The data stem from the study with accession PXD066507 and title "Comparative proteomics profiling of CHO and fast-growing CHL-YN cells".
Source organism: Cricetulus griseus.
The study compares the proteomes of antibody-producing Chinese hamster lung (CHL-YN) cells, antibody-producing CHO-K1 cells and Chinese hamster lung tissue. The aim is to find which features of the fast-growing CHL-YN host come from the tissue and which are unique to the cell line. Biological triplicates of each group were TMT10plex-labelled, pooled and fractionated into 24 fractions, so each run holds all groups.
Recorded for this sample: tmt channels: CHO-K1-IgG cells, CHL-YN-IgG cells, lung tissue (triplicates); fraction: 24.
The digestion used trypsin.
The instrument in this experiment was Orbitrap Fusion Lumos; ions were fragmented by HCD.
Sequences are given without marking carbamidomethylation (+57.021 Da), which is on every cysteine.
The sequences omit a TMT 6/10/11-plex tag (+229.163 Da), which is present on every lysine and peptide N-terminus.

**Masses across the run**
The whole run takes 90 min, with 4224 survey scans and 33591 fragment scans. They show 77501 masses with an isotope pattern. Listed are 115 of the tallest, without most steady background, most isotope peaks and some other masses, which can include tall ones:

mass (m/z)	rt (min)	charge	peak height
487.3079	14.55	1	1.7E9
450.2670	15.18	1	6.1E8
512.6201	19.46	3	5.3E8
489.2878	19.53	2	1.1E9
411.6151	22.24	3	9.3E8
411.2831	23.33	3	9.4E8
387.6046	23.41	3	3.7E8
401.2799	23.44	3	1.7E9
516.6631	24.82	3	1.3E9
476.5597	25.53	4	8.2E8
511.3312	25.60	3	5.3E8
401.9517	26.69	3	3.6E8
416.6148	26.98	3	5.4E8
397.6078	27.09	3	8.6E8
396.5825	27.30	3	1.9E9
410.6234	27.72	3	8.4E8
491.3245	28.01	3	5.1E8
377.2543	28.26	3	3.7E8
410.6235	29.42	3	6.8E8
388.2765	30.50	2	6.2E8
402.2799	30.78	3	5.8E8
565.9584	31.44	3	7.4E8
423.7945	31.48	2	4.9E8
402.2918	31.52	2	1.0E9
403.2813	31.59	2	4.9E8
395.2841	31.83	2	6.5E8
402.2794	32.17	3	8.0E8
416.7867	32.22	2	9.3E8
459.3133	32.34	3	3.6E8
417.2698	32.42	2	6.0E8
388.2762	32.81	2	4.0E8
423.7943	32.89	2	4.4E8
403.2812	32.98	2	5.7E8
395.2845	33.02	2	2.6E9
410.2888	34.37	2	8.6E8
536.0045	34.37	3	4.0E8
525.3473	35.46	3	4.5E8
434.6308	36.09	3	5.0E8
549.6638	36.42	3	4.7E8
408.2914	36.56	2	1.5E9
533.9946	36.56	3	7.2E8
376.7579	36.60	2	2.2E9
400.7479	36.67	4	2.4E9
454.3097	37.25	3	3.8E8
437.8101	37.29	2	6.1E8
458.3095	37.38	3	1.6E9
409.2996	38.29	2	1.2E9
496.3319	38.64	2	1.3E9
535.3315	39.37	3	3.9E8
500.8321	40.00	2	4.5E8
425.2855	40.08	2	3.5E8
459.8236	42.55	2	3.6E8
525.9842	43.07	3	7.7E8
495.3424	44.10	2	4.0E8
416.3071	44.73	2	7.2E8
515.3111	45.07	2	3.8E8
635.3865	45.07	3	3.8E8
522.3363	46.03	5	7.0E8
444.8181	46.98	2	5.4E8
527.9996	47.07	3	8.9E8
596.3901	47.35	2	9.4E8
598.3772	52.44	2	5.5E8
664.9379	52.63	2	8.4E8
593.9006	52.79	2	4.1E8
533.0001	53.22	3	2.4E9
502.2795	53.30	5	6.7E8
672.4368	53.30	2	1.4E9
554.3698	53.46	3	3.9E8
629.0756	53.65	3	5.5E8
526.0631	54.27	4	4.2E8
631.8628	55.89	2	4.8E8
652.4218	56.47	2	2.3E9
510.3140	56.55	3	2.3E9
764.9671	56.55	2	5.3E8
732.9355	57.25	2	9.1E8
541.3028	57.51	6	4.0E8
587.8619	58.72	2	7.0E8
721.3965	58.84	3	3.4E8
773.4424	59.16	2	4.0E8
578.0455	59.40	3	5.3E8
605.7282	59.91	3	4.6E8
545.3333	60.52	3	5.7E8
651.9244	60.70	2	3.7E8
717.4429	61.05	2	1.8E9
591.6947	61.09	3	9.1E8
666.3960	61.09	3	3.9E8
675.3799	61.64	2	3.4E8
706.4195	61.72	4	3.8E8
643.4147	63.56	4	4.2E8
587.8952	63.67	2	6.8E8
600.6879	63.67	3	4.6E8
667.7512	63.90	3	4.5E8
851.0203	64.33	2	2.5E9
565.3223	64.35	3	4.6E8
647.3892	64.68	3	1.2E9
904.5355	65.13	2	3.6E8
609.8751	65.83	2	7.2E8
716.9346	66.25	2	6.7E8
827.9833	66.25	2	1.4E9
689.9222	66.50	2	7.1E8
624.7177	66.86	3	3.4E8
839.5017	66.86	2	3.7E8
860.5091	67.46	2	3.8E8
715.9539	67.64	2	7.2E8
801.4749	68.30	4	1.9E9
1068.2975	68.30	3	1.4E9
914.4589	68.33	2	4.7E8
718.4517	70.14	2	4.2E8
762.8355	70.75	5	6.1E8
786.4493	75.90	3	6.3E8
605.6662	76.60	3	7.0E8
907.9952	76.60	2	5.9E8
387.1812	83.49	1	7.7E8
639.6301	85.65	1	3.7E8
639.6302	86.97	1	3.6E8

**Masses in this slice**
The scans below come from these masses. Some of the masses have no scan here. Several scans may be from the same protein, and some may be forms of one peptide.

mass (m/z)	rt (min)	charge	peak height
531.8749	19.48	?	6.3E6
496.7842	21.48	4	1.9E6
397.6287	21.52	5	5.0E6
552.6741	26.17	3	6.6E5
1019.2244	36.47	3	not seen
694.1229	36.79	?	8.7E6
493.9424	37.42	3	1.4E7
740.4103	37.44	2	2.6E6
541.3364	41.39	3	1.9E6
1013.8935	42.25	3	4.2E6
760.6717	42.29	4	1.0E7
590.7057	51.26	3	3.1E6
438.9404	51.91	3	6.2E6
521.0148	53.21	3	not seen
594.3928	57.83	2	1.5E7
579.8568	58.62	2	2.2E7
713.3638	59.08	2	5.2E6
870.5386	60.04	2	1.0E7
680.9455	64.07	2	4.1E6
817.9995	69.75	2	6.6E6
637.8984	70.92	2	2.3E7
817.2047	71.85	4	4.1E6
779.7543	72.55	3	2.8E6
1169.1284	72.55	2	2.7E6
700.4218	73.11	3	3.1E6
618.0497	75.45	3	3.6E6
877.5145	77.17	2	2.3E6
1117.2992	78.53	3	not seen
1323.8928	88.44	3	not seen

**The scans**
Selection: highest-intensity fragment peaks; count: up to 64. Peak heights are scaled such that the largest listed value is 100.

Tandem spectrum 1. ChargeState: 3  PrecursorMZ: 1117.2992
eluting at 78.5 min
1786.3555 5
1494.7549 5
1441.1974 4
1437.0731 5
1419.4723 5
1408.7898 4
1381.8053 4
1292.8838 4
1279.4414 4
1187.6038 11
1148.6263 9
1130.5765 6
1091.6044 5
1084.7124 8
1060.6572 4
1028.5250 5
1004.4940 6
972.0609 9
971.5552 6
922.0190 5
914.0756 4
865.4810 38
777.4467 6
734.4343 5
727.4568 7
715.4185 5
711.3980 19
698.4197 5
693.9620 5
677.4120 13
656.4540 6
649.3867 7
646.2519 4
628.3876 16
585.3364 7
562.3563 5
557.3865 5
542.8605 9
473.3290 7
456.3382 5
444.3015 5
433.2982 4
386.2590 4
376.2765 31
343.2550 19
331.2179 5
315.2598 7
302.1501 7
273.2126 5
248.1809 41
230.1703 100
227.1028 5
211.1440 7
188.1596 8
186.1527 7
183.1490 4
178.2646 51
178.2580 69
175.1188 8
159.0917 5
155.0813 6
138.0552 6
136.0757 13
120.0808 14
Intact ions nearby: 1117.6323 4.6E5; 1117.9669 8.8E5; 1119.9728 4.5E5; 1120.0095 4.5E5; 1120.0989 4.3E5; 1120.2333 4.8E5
Interpreted peaks: tag ion 230.1703; b12(2+) 865.4810; y1 376.2765; b1 343.2550; b4 628.3876; imm. F 120.0808; b9(2+) 677.4120; b6(2+) 542.8605; y8 1148.6263; b14(2+) iso1 972.0609; b6 1084.7124; a1 315.2598; y3 649.3867; b5 727.4568; y4 777.4467; b14(2+) 971.5552; b13(2+) 922.0190; b10(2+) 734.4343; b2 456.3382; imm. W 159.0917; y2 562.3563; y7 1091.6044; y10 1408.7898; PGDNFD internal 646.2519
Best match: ILGDVKPGDNFDLVLFGSQVQSWK (prob. 99%)
From: Inter-alpha-trypsin inhibitor heavy chain H1 (Itih1, A0A9J7HF17)

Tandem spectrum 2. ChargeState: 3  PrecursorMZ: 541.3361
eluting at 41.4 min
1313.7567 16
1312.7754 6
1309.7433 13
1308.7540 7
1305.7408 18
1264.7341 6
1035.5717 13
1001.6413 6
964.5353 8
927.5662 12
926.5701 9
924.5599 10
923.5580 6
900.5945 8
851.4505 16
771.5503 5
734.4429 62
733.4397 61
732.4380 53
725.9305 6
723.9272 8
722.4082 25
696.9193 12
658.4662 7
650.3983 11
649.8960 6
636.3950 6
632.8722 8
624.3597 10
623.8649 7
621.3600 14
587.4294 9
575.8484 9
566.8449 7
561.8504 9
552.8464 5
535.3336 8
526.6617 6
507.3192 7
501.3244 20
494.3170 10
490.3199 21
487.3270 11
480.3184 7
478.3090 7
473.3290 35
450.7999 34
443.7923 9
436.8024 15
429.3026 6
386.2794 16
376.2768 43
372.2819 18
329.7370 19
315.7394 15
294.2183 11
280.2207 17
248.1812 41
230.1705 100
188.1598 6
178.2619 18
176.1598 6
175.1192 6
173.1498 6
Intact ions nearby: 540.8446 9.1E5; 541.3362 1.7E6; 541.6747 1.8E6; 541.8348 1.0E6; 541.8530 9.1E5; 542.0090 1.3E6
Interpreted peaks: tag ion 230.1705; y1 376.2768; b4(2+) 450.7999; y4 722.4082; y2 490.3199; b5(2+) 501.3244; b2(2+) 329.7370; y5 851.4505; b3(2+) 386.2794; y3 621.3600; y7 1035.5717; b1(2+) 294.2183; b1 587.4294; b4 900.5945; precursor-H2O(3+) 535.3336; y6 964.5353; b6(2+) 566.8449; b2 658.4662; b7(2+) 623.8649; b5 1001.6413; b3 771.5503
Best match: KALETMNK (prob. 99%)
From: Myelin expression factor 2 (A0A8C2N461)

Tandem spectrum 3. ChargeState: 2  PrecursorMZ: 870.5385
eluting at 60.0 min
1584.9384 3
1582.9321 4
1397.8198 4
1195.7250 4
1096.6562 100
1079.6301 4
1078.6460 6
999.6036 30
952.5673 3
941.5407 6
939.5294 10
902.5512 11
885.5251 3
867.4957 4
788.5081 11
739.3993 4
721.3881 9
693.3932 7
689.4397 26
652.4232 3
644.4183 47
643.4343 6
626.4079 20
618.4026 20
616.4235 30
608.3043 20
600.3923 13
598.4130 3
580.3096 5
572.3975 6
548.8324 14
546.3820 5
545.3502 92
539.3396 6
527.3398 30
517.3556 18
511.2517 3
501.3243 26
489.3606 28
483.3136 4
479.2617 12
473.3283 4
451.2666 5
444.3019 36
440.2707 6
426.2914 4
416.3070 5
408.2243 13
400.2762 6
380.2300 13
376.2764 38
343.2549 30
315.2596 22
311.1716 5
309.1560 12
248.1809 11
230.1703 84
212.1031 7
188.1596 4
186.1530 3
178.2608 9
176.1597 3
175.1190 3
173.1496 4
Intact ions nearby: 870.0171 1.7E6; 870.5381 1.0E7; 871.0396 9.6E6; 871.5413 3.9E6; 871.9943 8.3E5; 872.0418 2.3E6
Interpreted peaks: y8 1096.6562; b3 545.3502; tag ion 230.1703; b4 644.4183; y1 376.2764; b2 444.3019; y7 999.6036; b1 343.2549; a4 616.4235; b3-H2O 527.3398; y2 489.3606; y4 689.4397; a1 315.2596; b4-H2O 626.4079; y3 618.4026; PPNVAE internal 608.3043; a3 517.3556; y8(2+) 548.8324; y3-H2O 600.3923; VPPN internal 408.2243; PPN internal 309.1560; PPNVA internal 479.2617; y6 902.5512; y5 788.5081; PN internal 212.1031; y8-H2O 1078.6460; PNV internal 311.1716; a2 416.3070; b2-H2O 426.2914; y8-NH3 1079.6301; y9 1195.7250; y11 1397.8198; b7 952.5673; y6-NH3 885.5251; PNVAE internal 511.2517
Best match: LTTVPPNVAELK (prob. 99%)
From: Ras suppressor protein 1 (Rsu1, G3HN65)

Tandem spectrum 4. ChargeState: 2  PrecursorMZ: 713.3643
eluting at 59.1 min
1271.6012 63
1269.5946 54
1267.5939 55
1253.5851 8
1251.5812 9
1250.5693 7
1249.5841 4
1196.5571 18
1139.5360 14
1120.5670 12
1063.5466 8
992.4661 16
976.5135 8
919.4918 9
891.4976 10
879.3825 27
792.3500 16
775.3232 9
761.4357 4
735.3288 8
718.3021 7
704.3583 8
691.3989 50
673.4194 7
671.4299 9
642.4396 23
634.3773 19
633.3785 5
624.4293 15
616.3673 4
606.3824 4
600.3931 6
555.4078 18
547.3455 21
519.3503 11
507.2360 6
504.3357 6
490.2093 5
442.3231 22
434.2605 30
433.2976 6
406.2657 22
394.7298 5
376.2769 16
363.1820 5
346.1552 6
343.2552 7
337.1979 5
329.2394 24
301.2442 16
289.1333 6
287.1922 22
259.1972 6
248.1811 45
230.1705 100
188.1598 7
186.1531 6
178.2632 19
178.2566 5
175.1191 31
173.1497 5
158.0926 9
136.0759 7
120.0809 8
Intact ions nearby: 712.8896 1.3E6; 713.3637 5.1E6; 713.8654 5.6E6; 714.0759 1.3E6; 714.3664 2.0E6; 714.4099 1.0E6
Interpreted peaks: tag ion 230.1705; b5 691.3989; y1 175.1191; b2 434.2605; y9 879.3825; b1 287.1922; a2 406.2657; b3 547.3455; b4 634.3773; y10 992.4661; y8 792.3500; y11 1139.5360; b10 1120.5670; a3 519.3503; a7 891.4976; y1-NH3 158.0926; b7 919.4918; y8-NH3 775.3232; imm. F 120.0809; y7 735.3288; b8 976.5135; b9 1063.5466; precursor-H2O(2+) 704.3583; y7-NH3 718.3021; a1 259.1972; y3-NH3 346.1552; y5 507.2360; y2-NH3 289.1333; y3 363.1820; y5-NH3 490.2093; a4 606.3824; b4-H2O 616.3673
Best match: GFLSGPMGSGMR (prob. 99%)
From: Myelin expression factor 2 (A0A8C2N461)

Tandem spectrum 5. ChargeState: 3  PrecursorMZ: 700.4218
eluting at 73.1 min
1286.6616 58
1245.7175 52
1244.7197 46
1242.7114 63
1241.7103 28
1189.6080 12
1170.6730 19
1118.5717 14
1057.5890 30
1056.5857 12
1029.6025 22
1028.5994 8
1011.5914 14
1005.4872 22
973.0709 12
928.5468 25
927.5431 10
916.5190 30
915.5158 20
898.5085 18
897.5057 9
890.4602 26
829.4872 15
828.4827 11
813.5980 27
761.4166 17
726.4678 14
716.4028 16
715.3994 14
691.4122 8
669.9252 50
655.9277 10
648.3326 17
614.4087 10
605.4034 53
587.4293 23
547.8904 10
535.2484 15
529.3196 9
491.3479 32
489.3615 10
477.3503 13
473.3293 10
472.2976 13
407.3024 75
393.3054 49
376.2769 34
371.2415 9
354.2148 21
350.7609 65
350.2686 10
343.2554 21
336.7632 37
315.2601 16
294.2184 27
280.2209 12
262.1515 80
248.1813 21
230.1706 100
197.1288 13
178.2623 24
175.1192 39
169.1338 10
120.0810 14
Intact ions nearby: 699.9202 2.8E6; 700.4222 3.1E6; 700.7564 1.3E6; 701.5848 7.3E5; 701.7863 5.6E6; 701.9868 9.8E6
Interpreted peaks: tag ion 230.1706; y2 262.1515; b3(2+) 407.3024; b2(2+) 350.7609; y12 1286.6616; b7(2+) 605.4034; b8(2+) 669.9252; y1 175.1192; b5(2+) 491.3479; b1(2+) 294.2184; b3 813.5980; y8 890.4602; b1 587.4293; y9 1005.4872; y6 648.3326; y7 761.4166; y5 535.2484; y10 1118.5717; b9(2+) 726.4678; y11 1189.6080; b6(2+) 547.8904
Best match: KLLPALDELLASDSR (prob. 99%)
From: Alpha-N-acetylglucosaminidase (Naglu, G3HLX3)

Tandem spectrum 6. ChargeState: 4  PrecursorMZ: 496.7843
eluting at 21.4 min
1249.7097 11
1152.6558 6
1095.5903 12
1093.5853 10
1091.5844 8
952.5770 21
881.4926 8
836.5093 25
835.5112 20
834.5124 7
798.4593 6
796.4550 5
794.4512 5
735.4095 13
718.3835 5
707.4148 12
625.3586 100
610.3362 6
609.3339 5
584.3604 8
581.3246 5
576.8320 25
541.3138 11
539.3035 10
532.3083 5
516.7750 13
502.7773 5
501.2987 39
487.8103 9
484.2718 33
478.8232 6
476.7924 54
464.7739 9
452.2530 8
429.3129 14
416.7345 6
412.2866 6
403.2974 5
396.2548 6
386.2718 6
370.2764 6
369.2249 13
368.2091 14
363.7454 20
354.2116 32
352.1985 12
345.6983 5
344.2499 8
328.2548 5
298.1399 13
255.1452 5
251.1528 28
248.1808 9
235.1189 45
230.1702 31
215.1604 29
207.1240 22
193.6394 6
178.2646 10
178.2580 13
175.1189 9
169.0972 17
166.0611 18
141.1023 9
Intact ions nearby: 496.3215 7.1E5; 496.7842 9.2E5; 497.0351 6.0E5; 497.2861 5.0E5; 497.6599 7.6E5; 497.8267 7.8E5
Interpreted peaks: y9(2+) 625.3586; y6(2+) 476.7924; PH internal 235.1189; b2 501.2987; b2-NH3 484.2718; tag ion 230.1702; b2(2+) 251.1528; y8(2+) 576.8320; PH-CO internal 207.1240; y6 952.5770; y4(2+) 363.7454; PA internal 169.0972; b4(2+) 368.2091; b7(2+) 516.7750; y3 369.2249; b4 735.4095; PAE internal 298.1399; y3-NH3 352.1985; a4 707.4148; y9 1249.7097; y7(2+) 541.3138; b10(3+) 539.3035; PA-CO internal 141.1023; y1 175.1189; PEK internal 584.3604; PAEPEK internal 881.4926; b6(2+) 452.2530; b1 386.2718; y8 1152.6558; b1(2+) 193.6394; b5(2+) 416.7345; y2-NH3 255.1452; b3-NH3 581.3246; b4-NH3 718.3835; y7-H2O(2+) 532.3083
Best match: RDPHPAEPEKPPR (prob. 99%)
From: Myelin expression factor 2 (A0A8C2N461)

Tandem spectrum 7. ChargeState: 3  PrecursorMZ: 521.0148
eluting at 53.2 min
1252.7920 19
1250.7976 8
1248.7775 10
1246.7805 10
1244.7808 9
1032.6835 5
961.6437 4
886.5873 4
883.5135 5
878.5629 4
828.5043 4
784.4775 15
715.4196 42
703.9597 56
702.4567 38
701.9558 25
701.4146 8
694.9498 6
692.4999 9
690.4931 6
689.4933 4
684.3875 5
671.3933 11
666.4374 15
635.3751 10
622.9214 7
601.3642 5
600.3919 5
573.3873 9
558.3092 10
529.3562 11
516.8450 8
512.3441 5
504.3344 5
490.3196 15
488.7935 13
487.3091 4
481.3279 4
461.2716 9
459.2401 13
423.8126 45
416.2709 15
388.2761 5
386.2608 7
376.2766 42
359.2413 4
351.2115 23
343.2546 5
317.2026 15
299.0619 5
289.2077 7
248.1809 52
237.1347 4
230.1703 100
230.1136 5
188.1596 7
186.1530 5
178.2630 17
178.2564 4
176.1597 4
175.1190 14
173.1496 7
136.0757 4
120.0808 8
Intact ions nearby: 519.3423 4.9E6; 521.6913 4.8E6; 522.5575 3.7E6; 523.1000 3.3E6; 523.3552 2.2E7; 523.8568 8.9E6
Interpreted peaks: tag ion 230.1703; y3(2+) 423.8126; b5 715.4196; y1 376.2766; b1 317.2026; b2 416.2709; b3 529.3562; y6(2+) 573.3873; y5(2+) 516.8450; a1 289.2077; y7(2+) 622.9214; b4 600.3919; y5 1032.6835; a2 388.2761; y4 961.6437; b6 828.5043; y4(2+) 481.3279
Best match: SVLADIKK (prob. 99%)
From: Transcriptional regulator ATRX (H671_xg20278, A0A061HUQ5)

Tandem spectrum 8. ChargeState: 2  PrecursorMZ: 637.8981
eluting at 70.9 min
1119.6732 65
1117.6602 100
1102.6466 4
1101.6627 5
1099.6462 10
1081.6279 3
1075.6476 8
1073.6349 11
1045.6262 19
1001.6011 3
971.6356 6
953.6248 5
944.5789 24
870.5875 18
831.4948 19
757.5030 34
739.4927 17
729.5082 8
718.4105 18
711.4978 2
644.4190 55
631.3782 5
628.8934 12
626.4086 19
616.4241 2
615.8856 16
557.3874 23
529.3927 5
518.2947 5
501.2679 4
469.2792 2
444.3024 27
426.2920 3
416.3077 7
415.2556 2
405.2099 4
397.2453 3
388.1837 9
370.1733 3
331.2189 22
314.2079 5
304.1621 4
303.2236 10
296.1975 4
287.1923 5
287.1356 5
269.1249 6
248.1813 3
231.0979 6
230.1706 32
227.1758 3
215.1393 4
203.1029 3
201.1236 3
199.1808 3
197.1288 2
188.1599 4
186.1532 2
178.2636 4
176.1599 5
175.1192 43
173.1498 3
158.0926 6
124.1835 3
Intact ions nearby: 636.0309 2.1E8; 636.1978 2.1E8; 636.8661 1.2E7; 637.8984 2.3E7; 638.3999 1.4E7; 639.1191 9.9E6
Interpreted peaks: b4 644.4190; y1 175.1192; b5 757.5030; tag ion 230.1706; b2 444.3024; y8 944.5789; b3 557.3874; b1 331.2189; b4-H2O 626.4086; y7 831.4948; b6 870.5875; y6 718.4105; b5-H2O 739.4927; precursor-H2O(2+) 628.8934; a1 303.2236; y3-NH3 388.1837; a5 729.5082; a2 416.3077; TE internal 231.0979; y1-NH3 158.0926; b7 971.6356; y2-NH3 287.1356; y4 518.2947; b7-H2O 953.6248; LIS internal 314.2079; y5 631.3782; a3 529.3927; y3 405.2099; y2 304.1621; y4-NH3 501.2679; LIS-H2O internal 296.1975; LT internal 215.1393; LI-CO internal 199.1808; TE-CO internal 203.1029; IS internal 201.1236; LI internal 227.1758; b2-H2O 426.2920; LT-H2O internal 197.1288; SILT internal 415.2556; a4 616.4241
Best match: TLISILTER (prob. 99%)
From: Annexin (Anxa3, A0A9J7HBC4)

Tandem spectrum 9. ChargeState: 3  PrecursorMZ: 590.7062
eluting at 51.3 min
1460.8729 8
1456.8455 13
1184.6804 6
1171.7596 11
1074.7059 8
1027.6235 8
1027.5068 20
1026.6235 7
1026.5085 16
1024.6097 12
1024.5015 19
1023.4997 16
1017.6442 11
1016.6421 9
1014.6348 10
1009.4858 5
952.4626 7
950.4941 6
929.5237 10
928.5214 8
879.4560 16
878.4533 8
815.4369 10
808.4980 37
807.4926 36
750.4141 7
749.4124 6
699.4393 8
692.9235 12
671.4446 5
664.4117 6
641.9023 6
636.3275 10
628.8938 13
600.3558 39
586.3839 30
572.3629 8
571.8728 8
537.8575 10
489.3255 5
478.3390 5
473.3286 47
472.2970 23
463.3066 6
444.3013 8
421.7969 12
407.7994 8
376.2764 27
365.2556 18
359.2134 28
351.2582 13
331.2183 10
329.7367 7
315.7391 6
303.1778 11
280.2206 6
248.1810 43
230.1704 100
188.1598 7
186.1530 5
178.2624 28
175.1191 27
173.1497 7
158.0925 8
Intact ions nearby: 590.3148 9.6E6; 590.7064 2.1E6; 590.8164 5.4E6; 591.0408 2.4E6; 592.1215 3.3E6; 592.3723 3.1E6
Interpreted peaks: tag ion 230.1704; y1 175.1191; b3(2+) 365.2556; b4(2+) 421.7969; y8 815.4369; y1-NH3 158.0925; y9 928.5214; b2(2+) 329.7367; b5(2+) 478.3390
Best match: KAAILGENAGLVR (prob. 90%)
From: Inter-alpha-trypsin inhibitor heavy chain H1 (Itih1, A0A9J7HF17)

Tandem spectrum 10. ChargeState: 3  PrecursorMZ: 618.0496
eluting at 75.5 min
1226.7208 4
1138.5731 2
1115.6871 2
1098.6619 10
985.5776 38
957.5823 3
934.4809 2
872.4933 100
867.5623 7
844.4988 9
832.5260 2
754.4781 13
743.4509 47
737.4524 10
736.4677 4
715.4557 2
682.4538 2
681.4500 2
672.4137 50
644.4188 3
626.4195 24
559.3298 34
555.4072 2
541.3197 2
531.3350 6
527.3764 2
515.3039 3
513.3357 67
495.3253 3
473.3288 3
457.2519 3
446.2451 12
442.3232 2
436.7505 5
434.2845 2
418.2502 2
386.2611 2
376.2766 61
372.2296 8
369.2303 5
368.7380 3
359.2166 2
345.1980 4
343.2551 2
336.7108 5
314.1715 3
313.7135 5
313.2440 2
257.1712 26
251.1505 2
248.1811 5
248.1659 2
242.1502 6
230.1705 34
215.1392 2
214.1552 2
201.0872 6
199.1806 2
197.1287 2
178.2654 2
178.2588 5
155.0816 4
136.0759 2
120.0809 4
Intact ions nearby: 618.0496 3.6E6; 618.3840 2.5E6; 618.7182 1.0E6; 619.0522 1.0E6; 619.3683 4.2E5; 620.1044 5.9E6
Interpreted peaks: b6 872.4933; y2 513.3357; y1 376.2766; b4 672.4137; b5 743.4509; b7 985.5776; b3 559.3298; tag ion 230.1705; y2(2+) 257.1712; y3 626.4195; y4 754.4781; b2 446.2451; y4-NH3 737.4524; b8 1098.6619; a6 844.4988; y5 867.5623; AE internal 201.0872; LQ internal 242.1502; a3 531.3350; y3(2+) 313.7135; y4-NH3(2+) 369.2303; b1 345.1980; y4-H2O 736.4677; b9 1226.7208; LAE internal 314.1715; a7 957.5823; a4 644.4188; y2-H2O 495.3253; a2 418.2502; TI internal 215.1392; TI-H2O internal 197.1287; IH internal 251.1505; y5(2+) 434.2845; LQ-CO internal 214.1552; b3-H2O 541.3197; a5 715.4557
Best match: DTILAELLQIHK (prob. 99%)
From: Transcriptional regulator ATRX (H671_xg20278, A0A061HUQ5)

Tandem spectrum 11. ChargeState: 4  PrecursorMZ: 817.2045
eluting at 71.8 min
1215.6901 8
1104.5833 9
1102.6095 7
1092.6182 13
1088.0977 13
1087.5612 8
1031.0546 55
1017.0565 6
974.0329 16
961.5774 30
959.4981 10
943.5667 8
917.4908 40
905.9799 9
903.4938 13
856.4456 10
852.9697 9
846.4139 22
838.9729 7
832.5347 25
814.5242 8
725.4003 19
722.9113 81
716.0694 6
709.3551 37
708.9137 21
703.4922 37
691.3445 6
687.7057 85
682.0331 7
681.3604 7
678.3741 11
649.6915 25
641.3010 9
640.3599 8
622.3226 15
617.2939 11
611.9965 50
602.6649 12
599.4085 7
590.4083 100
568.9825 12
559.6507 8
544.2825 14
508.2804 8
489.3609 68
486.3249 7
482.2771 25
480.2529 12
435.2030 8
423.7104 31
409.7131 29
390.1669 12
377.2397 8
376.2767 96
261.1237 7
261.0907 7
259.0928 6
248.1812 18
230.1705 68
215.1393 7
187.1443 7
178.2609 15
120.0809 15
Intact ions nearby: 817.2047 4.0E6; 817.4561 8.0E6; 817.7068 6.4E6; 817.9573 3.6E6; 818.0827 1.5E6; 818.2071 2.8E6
Interpreted peaks: y3 590.4083; y1 376.2767; b13(3+) 687.7057; b8(2+) 722.9113; y2 489.3609; tag ion 230.1705; b13(2+) 1031.0546; b11(3+) 611.9965; b11(2+) 917.4908; y4 703.4922; b4 709.3551; b5(2+) 423.7104; y6 961.5774; b8(3+) 482.2771; y5 832.5347; b12(3+) 649.6915; b5 846.4139; b14(3+) 725.4003; b12(2+) 974.0329; imm. F 120.0809; b3 622.3226; b7(2+) 544.2825; y7 1092.6182; PYE internal 390.1669; b6(2+) 480.2529; b10(3+) 568.9825; PYEIN internal 617.2939; b6 959.4981; b10(2+) 852.9697; y6-H2O 943.5667; b1 377.2397; b7 1087.5612; y5-H2O 814.5242; b2 508.2804; ME internal 261.0907; LT internal 215.1393; a4 681.3604; QK internal 486.3249; PY internal 261.1237; LQK internal 599.4085; LT-CO internal 187.1443; EE internal 259.0928; b4-H2O 691.3445
Best match: FMNSHLQKPYEINLMEELTLK (prob. 99%)
From: Probable ATP-dependent RNA helicase DDX6 (Ddx6, G3I5T3)

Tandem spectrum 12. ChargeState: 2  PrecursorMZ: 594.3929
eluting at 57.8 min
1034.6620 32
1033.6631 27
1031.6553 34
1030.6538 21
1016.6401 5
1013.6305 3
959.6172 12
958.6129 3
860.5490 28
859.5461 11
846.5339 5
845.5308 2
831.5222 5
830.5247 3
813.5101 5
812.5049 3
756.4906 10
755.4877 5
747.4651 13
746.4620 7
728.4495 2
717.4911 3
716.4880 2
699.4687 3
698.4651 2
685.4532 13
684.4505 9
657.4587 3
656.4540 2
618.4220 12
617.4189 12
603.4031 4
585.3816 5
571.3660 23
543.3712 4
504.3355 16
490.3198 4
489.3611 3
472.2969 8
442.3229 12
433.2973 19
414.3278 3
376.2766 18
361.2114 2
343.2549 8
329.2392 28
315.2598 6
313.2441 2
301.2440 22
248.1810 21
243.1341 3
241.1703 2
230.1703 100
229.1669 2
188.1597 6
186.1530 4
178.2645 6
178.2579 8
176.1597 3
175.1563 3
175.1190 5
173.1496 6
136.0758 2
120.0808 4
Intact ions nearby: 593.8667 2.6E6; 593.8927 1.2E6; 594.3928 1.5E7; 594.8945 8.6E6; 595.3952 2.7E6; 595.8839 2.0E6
Interpreted peaks: tag ion 230.1703; b1 329.2392; b3 571.3660; a1 301.2440; y2 433.2973; y1 376.2766; y3 504.3355; b2 442.3229; y4 617.4189; y6 859.5461; b4 684.4505; y5 746.4620; precursor-H2O(2+) 585.3816; b5 755.4877; a3 543.3712; b6 812.5049; a2 414.3278; y5-H2O 728.4495; a4 656.4540
Best match: VLELAGK (prob. 50%); VIELAGK (prob. 50%)
Mass alone cannot separate the I and L versions.
From: Periostin (Postn, A0A061IL27)

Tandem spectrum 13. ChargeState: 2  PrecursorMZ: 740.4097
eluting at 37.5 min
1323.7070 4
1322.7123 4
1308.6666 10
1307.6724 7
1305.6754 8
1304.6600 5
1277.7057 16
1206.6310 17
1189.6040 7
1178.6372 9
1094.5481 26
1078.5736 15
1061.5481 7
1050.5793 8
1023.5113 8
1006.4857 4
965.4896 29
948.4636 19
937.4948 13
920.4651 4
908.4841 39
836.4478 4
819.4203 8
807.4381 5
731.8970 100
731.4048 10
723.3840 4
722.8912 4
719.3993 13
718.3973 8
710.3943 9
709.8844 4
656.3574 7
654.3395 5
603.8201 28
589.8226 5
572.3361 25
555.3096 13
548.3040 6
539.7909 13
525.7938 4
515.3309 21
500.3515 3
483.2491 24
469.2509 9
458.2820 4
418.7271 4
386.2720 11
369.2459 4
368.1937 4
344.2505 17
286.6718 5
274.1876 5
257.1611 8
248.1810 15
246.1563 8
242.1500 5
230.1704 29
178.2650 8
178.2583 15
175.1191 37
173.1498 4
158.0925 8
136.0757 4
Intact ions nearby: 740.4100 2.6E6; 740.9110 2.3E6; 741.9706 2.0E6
Interpreted peaks: precursor-NH3(2+) 731.8970; y7 908.4841; y1 175.1191; b6 965.4896; tag ion 230.1704; b8(2+) 603.8201; y9 1094.5481; b3 572.3361; b6(2+) 483.2491; y4 515.3309; b6-NH3 948.4636; b8 1206.6310; b7 1078.5736; b7(2+) 539.7909; b3-NH3 555.3096; a6 937.4948; b1 386.2720; precursor-H2O(2+) 731.4048; a8 1178.6372; a7 1050.5793; b5-NH3 819.4203; y2-NH3 257.1611; y1-NH3 158.0925; y8 1023.5113; b4-NH3 656.3574; b7-NH3 1061.5481; b8-NH3 1189.6040; y6 807.4381; y2 274.1876; LQ internal 242.1500; y8-NH3 1006.4857; imm. Y 136.0757; b5(2+) 418.7271; b5 836.4478
Best match: RADTYELQVR (prob. 99%)
From: Transcriptional regulator ATRX (H671_xg20278, A0A061HUQ5)

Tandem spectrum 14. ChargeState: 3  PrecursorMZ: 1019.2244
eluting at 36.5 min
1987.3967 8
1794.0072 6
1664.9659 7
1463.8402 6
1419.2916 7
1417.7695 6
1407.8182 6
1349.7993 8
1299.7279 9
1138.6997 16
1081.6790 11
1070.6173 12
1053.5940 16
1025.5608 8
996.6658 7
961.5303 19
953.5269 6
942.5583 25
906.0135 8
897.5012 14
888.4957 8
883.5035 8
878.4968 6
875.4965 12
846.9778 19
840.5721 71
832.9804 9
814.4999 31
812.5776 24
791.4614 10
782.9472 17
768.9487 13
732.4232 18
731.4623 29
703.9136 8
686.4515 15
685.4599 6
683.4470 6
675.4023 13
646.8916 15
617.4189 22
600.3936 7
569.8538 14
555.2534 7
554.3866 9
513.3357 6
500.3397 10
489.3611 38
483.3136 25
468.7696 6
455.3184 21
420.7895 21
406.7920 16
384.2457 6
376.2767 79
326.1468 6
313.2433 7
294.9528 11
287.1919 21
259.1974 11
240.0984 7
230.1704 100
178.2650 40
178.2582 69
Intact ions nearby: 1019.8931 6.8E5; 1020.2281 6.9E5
Interpreted peaks: tag ion 230.1704; y1 376.2767; b4 840.5721; y2 489.3611; y5-CH4SO 814.4999; y4 731.4623; y6-CH4SO 942.5583; b3 483.3136; a4 812.5776; y3 617.4189; a3 455.3184; b4(2+) 420.7895; b1 287.1919; b15(2+) 846.9778; b17(2+) 961.5303; b13(2+) 732.4232; b14(2+) 782.9472; b8 1138.6997; b10(2+) 646.8916; b8(2+) 569.8538; b16(2+) 897.5012; b11(2+) 675.4023; y7-CH4SO 1070.6173; a1 259.1974; b7 1081.6790; y9-CH4SO 1299.7279; PVK internal 554.3866; b18(2+) 1025.5608; b11 1349.7993; b16-H2O(2+) 888.4957; b12(2+) 703.9136; y3-NH3 600.3936; b2 384.2457; y5 878.4968; PGGGG internal 326.1468; b16 1794.0072; b13 1463.8402
Best match: GPVKPSGGPGGGGTQTQQQM[Oxidation]NQLK (prob. 99%)
From: Probable ATP-dependent RNA helicase DDX6 (Ddx6, G3I5T3)

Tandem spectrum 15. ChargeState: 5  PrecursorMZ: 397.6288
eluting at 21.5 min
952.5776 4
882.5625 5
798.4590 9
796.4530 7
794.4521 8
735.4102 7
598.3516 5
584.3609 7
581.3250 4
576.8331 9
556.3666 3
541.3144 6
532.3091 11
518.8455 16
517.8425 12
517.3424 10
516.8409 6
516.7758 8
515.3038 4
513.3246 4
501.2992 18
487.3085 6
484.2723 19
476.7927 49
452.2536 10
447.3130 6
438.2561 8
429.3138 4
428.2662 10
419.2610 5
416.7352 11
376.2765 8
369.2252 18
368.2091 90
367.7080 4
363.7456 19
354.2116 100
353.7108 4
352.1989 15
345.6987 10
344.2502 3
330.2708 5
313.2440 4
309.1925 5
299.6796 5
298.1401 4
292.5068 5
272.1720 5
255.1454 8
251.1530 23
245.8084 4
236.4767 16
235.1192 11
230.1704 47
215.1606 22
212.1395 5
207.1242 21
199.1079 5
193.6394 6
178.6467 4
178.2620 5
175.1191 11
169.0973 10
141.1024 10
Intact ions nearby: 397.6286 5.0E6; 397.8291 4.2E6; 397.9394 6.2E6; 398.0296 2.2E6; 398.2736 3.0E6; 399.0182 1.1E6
The same neutral mass as scan 6, at another charge and at about the same time. Shared peaks include scan 6's b7(2+), y1, y3, y4(2+), y6, y6(2+), y7(2+) and y8(2+).
Interpreted peaks: b4(2+) 368.2091; y6(2+) 476.7927; tag ion 230.1704; b2(2+) 251.1530; PH-CO internal 207.1242; y4(2+) 363.7456; b2-NH3 484.2723; y3 369.2252; b2 501.2992; y3-NH3 352.1989; y1 175.1191; PH internal 235.1192; b5(2+) 416.7352; y7-H2O(2+) 532.3091; PA-CO internal 141.1024; b6(2+) 452.2536; y5(2+) 428.2662; PA internal 169.0973; y8(2+) 576.8331; b7(2+) 516.7758; y2-NH3 255.1454; PEK internal 584.3609; b4 735.4102; y7(2+) 541.3144; EK internal 487.3085; b1(2+) 193.6394; y2 272.1720; b3 598.3516; b3(2+) 299.6796; y5-H2O(2+) 419.2610; b3-NH3 581.3250; PAE internal 298.1401; b4(3+) 245.8084; y6 952.5776
Best match: RDPHPAEPEKPPR (prob. 99%)
From: Myelin expression factor 2 (A0A8C2N461)

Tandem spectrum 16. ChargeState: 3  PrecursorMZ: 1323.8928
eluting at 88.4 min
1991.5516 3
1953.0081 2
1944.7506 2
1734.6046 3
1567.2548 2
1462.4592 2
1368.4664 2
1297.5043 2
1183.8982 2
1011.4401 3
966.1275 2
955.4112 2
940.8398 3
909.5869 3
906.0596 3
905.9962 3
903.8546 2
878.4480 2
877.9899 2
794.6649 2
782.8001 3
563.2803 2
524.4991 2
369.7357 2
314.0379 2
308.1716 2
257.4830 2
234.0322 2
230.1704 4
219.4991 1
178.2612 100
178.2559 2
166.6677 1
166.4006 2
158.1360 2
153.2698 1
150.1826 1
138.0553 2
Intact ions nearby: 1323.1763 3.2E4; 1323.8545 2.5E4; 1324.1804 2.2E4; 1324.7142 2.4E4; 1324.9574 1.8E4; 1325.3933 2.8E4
Interpreted peaks: nothing assigned
Best match: no reliable match

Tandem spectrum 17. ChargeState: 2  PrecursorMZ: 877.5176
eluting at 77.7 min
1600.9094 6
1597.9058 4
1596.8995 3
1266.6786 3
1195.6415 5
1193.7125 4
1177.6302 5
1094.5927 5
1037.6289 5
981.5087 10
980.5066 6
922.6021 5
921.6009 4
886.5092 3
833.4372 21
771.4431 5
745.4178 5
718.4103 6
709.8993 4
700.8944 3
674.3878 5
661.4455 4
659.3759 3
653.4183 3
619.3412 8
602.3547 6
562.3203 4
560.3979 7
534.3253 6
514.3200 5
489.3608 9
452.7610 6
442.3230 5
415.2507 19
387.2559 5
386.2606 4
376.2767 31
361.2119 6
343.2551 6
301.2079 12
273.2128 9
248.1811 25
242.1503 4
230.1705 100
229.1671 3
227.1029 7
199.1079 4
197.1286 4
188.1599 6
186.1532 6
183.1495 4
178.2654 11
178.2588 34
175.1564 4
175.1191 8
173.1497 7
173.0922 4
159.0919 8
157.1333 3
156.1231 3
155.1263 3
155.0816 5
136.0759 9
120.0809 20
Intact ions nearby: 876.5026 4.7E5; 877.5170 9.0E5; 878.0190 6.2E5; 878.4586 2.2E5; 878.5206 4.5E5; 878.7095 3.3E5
Interpreted peaks: tag ion 230.1705; y1 376.2767; b6 833.4372; imm. F 120.0809; b2 415.2507; b1 301.2079; y2 489.3608; a1 273.2128; b4 619.3412; y3 560.3979; b7 980.5066; b5 718.4103; a3 534.3253; a2 387.2559; b3 562.3203; y6 921.6009; y4 661.4455
Best match: ANFGVDFLTALK (prob. 99%)
From: Tubulin-specific chaperone E (Tbce, A0A8C2MZP0)

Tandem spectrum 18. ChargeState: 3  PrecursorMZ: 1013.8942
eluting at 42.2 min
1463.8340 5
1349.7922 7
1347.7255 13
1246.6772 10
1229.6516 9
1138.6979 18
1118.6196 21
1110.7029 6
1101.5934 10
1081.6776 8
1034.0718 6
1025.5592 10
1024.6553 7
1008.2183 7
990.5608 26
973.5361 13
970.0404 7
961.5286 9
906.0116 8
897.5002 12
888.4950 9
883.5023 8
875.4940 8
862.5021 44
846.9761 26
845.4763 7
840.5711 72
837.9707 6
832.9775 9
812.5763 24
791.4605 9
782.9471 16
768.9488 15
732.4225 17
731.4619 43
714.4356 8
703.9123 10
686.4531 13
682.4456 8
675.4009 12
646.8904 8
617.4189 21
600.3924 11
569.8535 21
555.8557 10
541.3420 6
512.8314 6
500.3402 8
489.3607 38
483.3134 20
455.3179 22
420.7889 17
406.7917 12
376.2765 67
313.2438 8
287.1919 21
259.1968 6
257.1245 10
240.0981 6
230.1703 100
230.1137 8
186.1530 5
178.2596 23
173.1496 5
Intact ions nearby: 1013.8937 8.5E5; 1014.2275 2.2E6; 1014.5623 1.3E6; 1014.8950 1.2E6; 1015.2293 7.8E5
Against scan 14, the neutral mass is about 15.99 Da lighter. Shared peaks include that scan's b15(2+), b16(2+), b17(2+), b18(2+), y1, y2, y3 and y4. Shifted by that mass: that scan's y5 to 862.5021.
Interpreted peaks: tag ion 230.1703; b4 840.5711; y1 376.2765; y5 862.5021; y4 731.4619; y2 489.3607; y6 990.5608; b15(2+) 846.9761; a4 812.5763; a3 455.3179; y7 1118.6196; y3 617.4189; b1 287.1919; b8(2+) 569.8535; b3 483.3134; b8 1138.6979; b13(2+) 732.4225; b4(2+) 420.7889; b14(2+) 782.9471; y9 1347.7255; y6-NH3 973.5361; b11(2+) 675.4009; b16(2+) 897.5002; y3-NH3 600.3924; b12(2+) 703.9123; y7-NH3 1101.5934; b18(2+) 1025.5592; y8 1246.6772; QQ internal 257.1245; b17(2+) 961.5286; y8-NH3 1229.6516; b16-H2O(2+) 888.4950; y4-NH3 714.4356; TQ internal 230.1137; b10(2+) 646.8904; b7 1081.6776; b11 1349.7922; b6 1024.6553; y5-NH3 845.4763; precursor-NH3(3+) 1008.2183; a1 259.1968; b15-H2O(2+) 837.9707; b7(2+) 541.3420; b6(2+) 512.8314; a8 1110.7029; b13 1463.8340
Best match: GPVKPSGGPGGGGTQTQQQMNQLK (prob. 99%)
From: Probable ATP-dependent RNA helicase DDX6 (Ddx6, G3I5T3)

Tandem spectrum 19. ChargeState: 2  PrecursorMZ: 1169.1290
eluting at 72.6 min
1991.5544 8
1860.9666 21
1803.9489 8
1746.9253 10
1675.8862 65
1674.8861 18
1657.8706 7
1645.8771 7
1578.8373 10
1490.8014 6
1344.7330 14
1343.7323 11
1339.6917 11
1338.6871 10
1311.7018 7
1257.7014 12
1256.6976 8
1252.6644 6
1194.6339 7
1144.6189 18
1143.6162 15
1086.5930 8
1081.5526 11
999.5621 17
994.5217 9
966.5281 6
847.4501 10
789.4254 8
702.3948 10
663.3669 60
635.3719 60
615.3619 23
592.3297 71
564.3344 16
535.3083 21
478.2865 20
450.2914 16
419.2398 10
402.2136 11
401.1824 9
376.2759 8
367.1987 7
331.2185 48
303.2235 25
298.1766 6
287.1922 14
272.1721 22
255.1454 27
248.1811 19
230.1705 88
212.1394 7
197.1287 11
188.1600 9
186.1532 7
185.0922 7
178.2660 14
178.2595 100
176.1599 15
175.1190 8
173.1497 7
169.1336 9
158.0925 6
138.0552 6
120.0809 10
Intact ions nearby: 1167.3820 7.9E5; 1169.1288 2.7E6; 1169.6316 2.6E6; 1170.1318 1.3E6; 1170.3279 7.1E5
Interpreted peaks: tag ion 230.1705; b4 592.3297; a5 635.3719; b5 663.3669; b1 331.2185; y2-NH3 255.1454; a1 303.2235; y5 615.3619; y2 272.1721; b3 535.3083; b2 478.2865; y16 1674.8861; y11 iso1 1144.6189; y9 999.5621; a4 564.3344; a2 450.2914; y11 1143.6162; y13 iso1 1344.7330; y13 1343.7323; b9 1081.5526; PV internal 197.1287; b12 iso1 1339.6917; y3-NH3 402.2136; y3 419.2398; b7 847.4501; y6 702.3948; b12 1338.6871; imm. F 120.0809; PV-CO internal 169.1336; b8 994.5217; y10 1086.5930; y7 789.4254; y1 175.1190; y12 1256.6976; y16-NH3 1657.8706; b10 1194.6339; PS internal 185.0922; SPL internal 298.1766; y1-NH3 158.0925; a8 966.5281; y14 1490.8014
Best match: TFGGAPSFSLGSPLSSPVFPR (prob. 99%)
From: Desmin (Des, A0A8C2MU06)

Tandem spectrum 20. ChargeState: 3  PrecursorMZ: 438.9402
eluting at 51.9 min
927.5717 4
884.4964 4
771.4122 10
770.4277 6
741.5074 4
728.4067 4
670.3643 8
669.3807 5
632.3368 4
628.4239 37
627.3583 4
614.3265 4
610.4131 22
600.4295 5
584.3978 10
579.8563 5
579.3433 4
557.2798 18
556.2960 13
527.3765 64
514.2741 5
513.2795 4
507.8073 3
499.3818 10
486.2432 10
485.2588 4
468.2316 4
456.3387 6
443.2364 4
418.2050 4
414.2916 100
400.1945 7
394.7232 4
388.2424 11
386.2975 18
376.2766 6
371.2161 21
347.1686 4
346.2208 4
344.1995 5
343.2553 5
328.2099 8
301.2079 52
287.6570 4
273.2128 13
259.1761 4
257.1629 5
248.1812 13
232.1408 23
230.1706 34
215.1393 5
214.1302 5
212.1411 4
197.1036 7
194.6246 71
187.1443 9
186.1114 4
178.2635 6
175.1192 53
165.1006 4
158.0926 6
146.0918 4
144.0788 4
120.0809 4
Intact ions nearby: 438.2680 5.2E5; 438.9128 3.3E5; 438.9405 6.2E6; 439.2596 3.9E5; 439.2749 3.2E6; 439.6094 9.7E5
Interpreted peaks: b2 414.2916; y3(2+) 194.6246; b3 527.3765; y1 175.1192; b1 301.2079; b4 628.4239; tag ion 230.1706; b4-H2O 610.4131; y3-NH3 371.2161; a2 386.2975; y5-NH3 557.2798; a1 273.2128; y5-H2O 556.2960; y3 388.2424; y4-NH3 486.2432; a3 499.3818; y7-NH3 771.4122; LT-CO internal 187.1443; y6-NH3 670.3643; ADGR internal 400.1945; y1-NH3 158.0926; y7-H2O 770.4277; GR internal 214.1302; a4 600.4295; y6(2+) 344.1995; LT internal 215.1393; y6-H2O 669.3807; b7 927.5717; b5 741.5074; y3-NH3(2+) 186.1114; y5(2+) 287.6570; y4-H2O 485.2588; y7(2+) 394.7232; y8-NH3 884.4964; y9(2+) 507.8073
Best match: ALLTLADGRR (prob. 99%)
From: Annexin (Anxa3, A0A9J7HBC4)

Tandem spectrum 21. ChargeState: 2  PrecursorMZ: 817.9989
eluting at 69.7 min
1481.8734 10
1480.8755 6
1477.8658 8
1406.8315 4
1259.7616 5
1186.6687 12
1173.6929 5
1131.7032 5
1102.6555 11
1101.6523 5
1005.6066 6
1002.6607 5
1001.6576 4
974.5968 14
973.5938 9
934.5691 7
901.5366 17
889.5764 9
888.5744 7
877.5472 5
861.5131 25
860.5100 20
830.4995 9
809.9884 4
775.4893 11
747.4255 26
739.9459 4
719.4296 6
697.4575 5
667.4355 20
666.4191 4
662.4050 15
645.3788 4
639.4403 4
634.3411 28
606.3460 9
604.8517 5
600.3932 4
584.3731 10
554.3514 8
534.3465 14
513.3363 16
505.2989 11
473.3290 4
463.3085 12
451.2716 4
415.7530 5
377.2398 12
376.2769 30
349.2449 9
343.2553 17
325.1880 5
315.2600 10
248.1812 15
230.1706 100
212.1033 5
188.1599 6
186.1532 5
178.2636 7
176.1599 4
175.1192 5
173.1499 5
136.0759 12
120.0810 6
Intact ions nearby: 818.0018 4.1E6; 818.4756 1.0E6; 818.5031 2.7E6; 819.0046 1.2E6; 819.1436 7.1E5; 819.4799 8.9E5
Interpreted peaks: tag ion 230.1706; y1 376.2769; b3 634.3411; b4 747.4255; b5 860.5100; y4 662.4050; y3 534.3465; y2 463.3085; b1 377.2398; y5 775.4893; b2 505.2989; b6 973.5938; a3 606.3460; a1 349.2449; y6 888.5744; a4 719.4296; imm. F 120.0810; b7 1101.6523; y4-NH3 645.3788; y7 1001.6576
Best match: FQELLLQASK (prob. 99%)
From: PIH1 domain-containing protein 1 (Pih1d1, A0A9J7H1J7)
Apparently also in the isolation window: IPNIYAIGDVVAGPM[Oxidation]LAHK (3+, m/z 818.47): y2 513.3363; b3 554.3514; y3 584.3731; b4 667.4355; y4 697.4575; b5 830.4995; b6 901.5366; b9 1186.6687

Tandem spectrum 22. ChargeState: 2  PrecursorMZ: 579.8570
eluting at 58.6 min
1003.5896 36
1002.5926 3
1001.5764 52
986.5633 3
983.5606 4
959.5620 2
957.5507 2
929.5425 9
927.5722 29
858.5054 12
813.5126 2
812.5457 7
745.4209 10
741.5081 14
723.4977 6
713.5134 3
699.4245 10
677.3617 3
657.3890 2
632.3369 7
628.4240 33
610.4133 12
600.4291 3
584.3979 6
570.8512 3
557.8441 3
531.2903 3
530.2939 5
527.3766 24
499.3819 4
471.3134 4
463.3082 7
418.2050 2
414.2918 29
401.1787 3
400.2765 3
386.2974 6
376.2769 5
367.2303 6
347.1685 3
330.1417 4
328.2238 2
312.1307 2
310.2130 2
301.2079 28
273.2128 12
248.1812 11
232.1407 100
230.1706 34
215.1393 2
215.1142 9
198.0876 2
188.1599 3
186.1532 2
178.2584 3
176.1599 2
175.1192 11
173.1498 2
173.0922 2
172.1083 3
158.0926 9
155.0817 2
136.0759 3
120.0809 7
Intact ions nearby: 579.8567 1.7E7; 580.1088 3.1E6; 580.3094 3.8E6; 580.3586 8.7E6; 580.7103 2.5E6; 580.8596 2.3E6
Compared with scan 20, this peptide measures about 156.10 Da lighter. Shared peaks include that scan's b1, b2, b3, b4, b5, b7 and y1. Moved by the same mass: scan 20's y3 to 232.1407 (y2 here).
Interpreted peaks: y2 232.1407; tag ion 230.1706; b4 628.4240; b7 927.5722; b2 414.2918; b1 301.2079; b3 527.3766; b5 741.5081; y8 858.5054; a1 273.2128; b4-H2O 610.4133; y1 175.1192; y7 745.4209; y1-NH3 158.0926; y2-NH3 215.1142; b6 812.5457; y6 632.3369; b5-H2O 723.4977; a2 386.2974; y3-NH3 330.1417; a3 499.3819; precursor-H2O(2+) 570.8512; y5 531.2903; a5 713.5134; y3 347.1685; y4-NH3 401.1787; a4 600.4291; LT internal 215.1393; y4 418.2050; LLT-H2O internal 310.2130; LLT internal 328.2238
Best match: ALLTLADGR (prob. 99%)
From: Annexin (Anxa3, A0A9J7HBC4)
Apparently also in the isolation window: AVAIDLPGLGHSK (3+, m/z 579.35): y1 376.2769; b2 400.2765; y2 463.3082; b3 471.3134; b4 584.3979; y4 657.3890; b5 699.4245

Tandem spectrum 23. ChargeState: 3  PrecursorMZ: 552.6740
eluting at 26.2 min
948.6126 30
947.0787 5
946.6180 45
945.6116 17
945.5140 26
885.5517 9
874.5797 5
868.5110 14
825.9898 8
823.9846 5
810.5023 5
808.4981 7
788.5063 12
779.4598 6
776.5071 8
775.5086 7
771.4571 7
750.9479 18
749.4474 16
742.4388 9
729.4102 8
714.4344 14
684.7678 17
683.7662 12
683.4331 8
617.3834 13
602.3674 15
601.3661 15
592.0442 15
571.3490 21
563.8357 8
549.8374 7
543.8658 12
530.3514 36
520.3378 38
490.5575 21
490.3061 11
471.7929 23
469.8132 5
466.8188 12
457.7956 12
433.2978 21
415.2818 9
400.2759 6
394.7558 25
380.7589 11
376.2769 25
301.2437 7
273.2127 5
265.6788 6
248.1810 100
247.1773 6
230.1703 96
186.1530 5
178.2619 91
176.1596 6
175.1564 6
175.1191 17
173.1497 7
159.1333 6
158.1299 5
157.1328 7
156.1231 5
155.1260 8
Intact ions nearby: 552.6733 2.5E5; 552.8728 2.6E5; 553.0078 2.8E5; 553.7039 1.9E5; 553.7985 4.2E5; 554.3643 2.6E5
Interpreted peaks: tag ion 230.1703; y3 530.3514; y1 376.2769; b3(2+) 394.7558; b5(2+) 471.7929; y2 433.2978; y7 868.5110; y5 714.4344; y4 617.3834; b3 788.5063; b4 885.5517; b7(2+) 563.8357; y6 771.4571; y3(2+) 265.6788
Best match: SKNPGPSPGK (prob. 99%)
From: Transcriptional regulator ATRX (H671_xg20278, A0A061HUQ5)

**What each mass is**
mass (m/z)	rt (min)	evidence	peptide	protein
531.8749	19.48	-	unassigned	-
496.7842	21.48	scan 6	RDPHPAEPEKPPR	Myelin expression factor 2 (A0A8C2N461)
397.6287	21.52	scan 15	RDPHPAEPEKPPR	Myelin expression factor 2 (A0A8C2N461)
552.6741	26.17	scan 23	SKNPGPSPGK	Transcriptional regulator ATRX (A0A061HUQ5)
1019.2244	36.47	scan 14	GPVKPSGGPGGGGTQTQQQM[Oxidation]NQLK	Ddx6
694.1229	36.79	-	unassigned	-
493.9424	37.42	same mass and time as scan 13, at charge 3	RADTYELQVR	Transcriptional regulator ATRX (A0A061HUQ5)
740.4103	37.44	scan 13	RADTYELQVR	Transcriptional regulator ATRX (A0A061HUQ5)
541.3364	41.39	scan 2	KALETMNK	Myelin expression factor 2 (A0A8C2N461)
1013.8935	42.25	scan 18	GPVKPSGGPGGGGTQTQQQMNQLK	Ddx6
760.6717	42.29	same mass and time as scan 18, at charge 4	GPVKPSGGPGGGGTQTQQQMNQLK	Ddx6
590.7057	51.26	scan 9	KAAILGENAGLVR	Itih1
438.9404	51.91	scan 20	ALLTLADGRR	Anxa3
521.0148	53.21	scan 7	SVLADIKK	Transcriptional regulator ATRX (A0A061HUQ5)
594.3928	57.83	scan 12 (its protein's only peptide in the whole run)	VLELAGK (I or L uncertain)	Postn (rests on one peptide)
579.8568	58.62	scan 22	ALLTLADGR	Anxa3
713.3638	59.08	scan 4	GFLSGPMGSGMR	Myelin expression factor 2 (A0A8C2N461)
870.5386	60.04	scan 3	LTTVPPNVAELK	Rsu1
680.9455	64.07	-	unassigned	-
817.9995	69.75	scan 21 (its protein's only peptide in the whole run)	FQELLLQASK	Pih1d1 (rests on one peptide)
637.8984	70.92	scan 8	TLISILTER	Anxa3
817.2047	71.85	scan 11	FMNSHLQKPYEINLMEELTLK	Ddx6
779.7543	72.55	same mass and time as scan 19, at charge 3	TFGGAPSFSLGSPLSSPVFPR	Des
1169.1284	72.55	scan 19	TFGGAPSFSLGSPLSSPVFPR	Des
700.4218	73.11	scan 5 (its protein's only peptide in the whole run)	KLLPALDELLASDSR	Naglu (rests on one peptide)
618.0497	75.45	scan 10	DTILAELLQIHK	Transcriptional regulator ATRX (A0A061HUQ5)
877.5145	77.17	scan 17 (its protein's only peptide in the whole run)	ANFGVDFLTALK	Tbce (rests on one peptide)
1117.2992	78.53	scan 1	ILGDVKPGDNFDLVLFGSQVQSWK	Itih1
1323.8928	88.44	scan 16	unassigned	-

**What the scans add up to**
- Scans 1 and 9: 2 peptides of Inter-alpha-trypsin inhibitor heavy chain H1 (Itih1, A0A9J7HF17). These scans cover residues 133-145 and 326-349 of its 919 residues.
- Scans 2, 4, 6 and 15: 3 peptides of Myelin expression factor 2 (A0A8C2N461). These scans cover residues 25-37, 152-159 and 500-511 of its 596 residues.
- Scans 7, 10, 13 and 23: 4 peptides of Transcriptional regulator ATRX (H671_xg20278, A0A061HUQ5). These scans cover residues 139-148, 791-798, 2546-2557 and 2793-2802 of its 2838 residues.
- Scans 8, 20 and 22: 3 peptides of Annexin (Anxa3, A0A9J7HBC4). These scans cover residues 163-171 and 278-287 of its 446 residues.
- Scans 11, 14 and 18: 2 peptides of Probable ATP-dependent RNA helicase DDX6 (Ddx6, G3I5T3). These scans cover residues 23-46 and 287-307 of its 483 residues.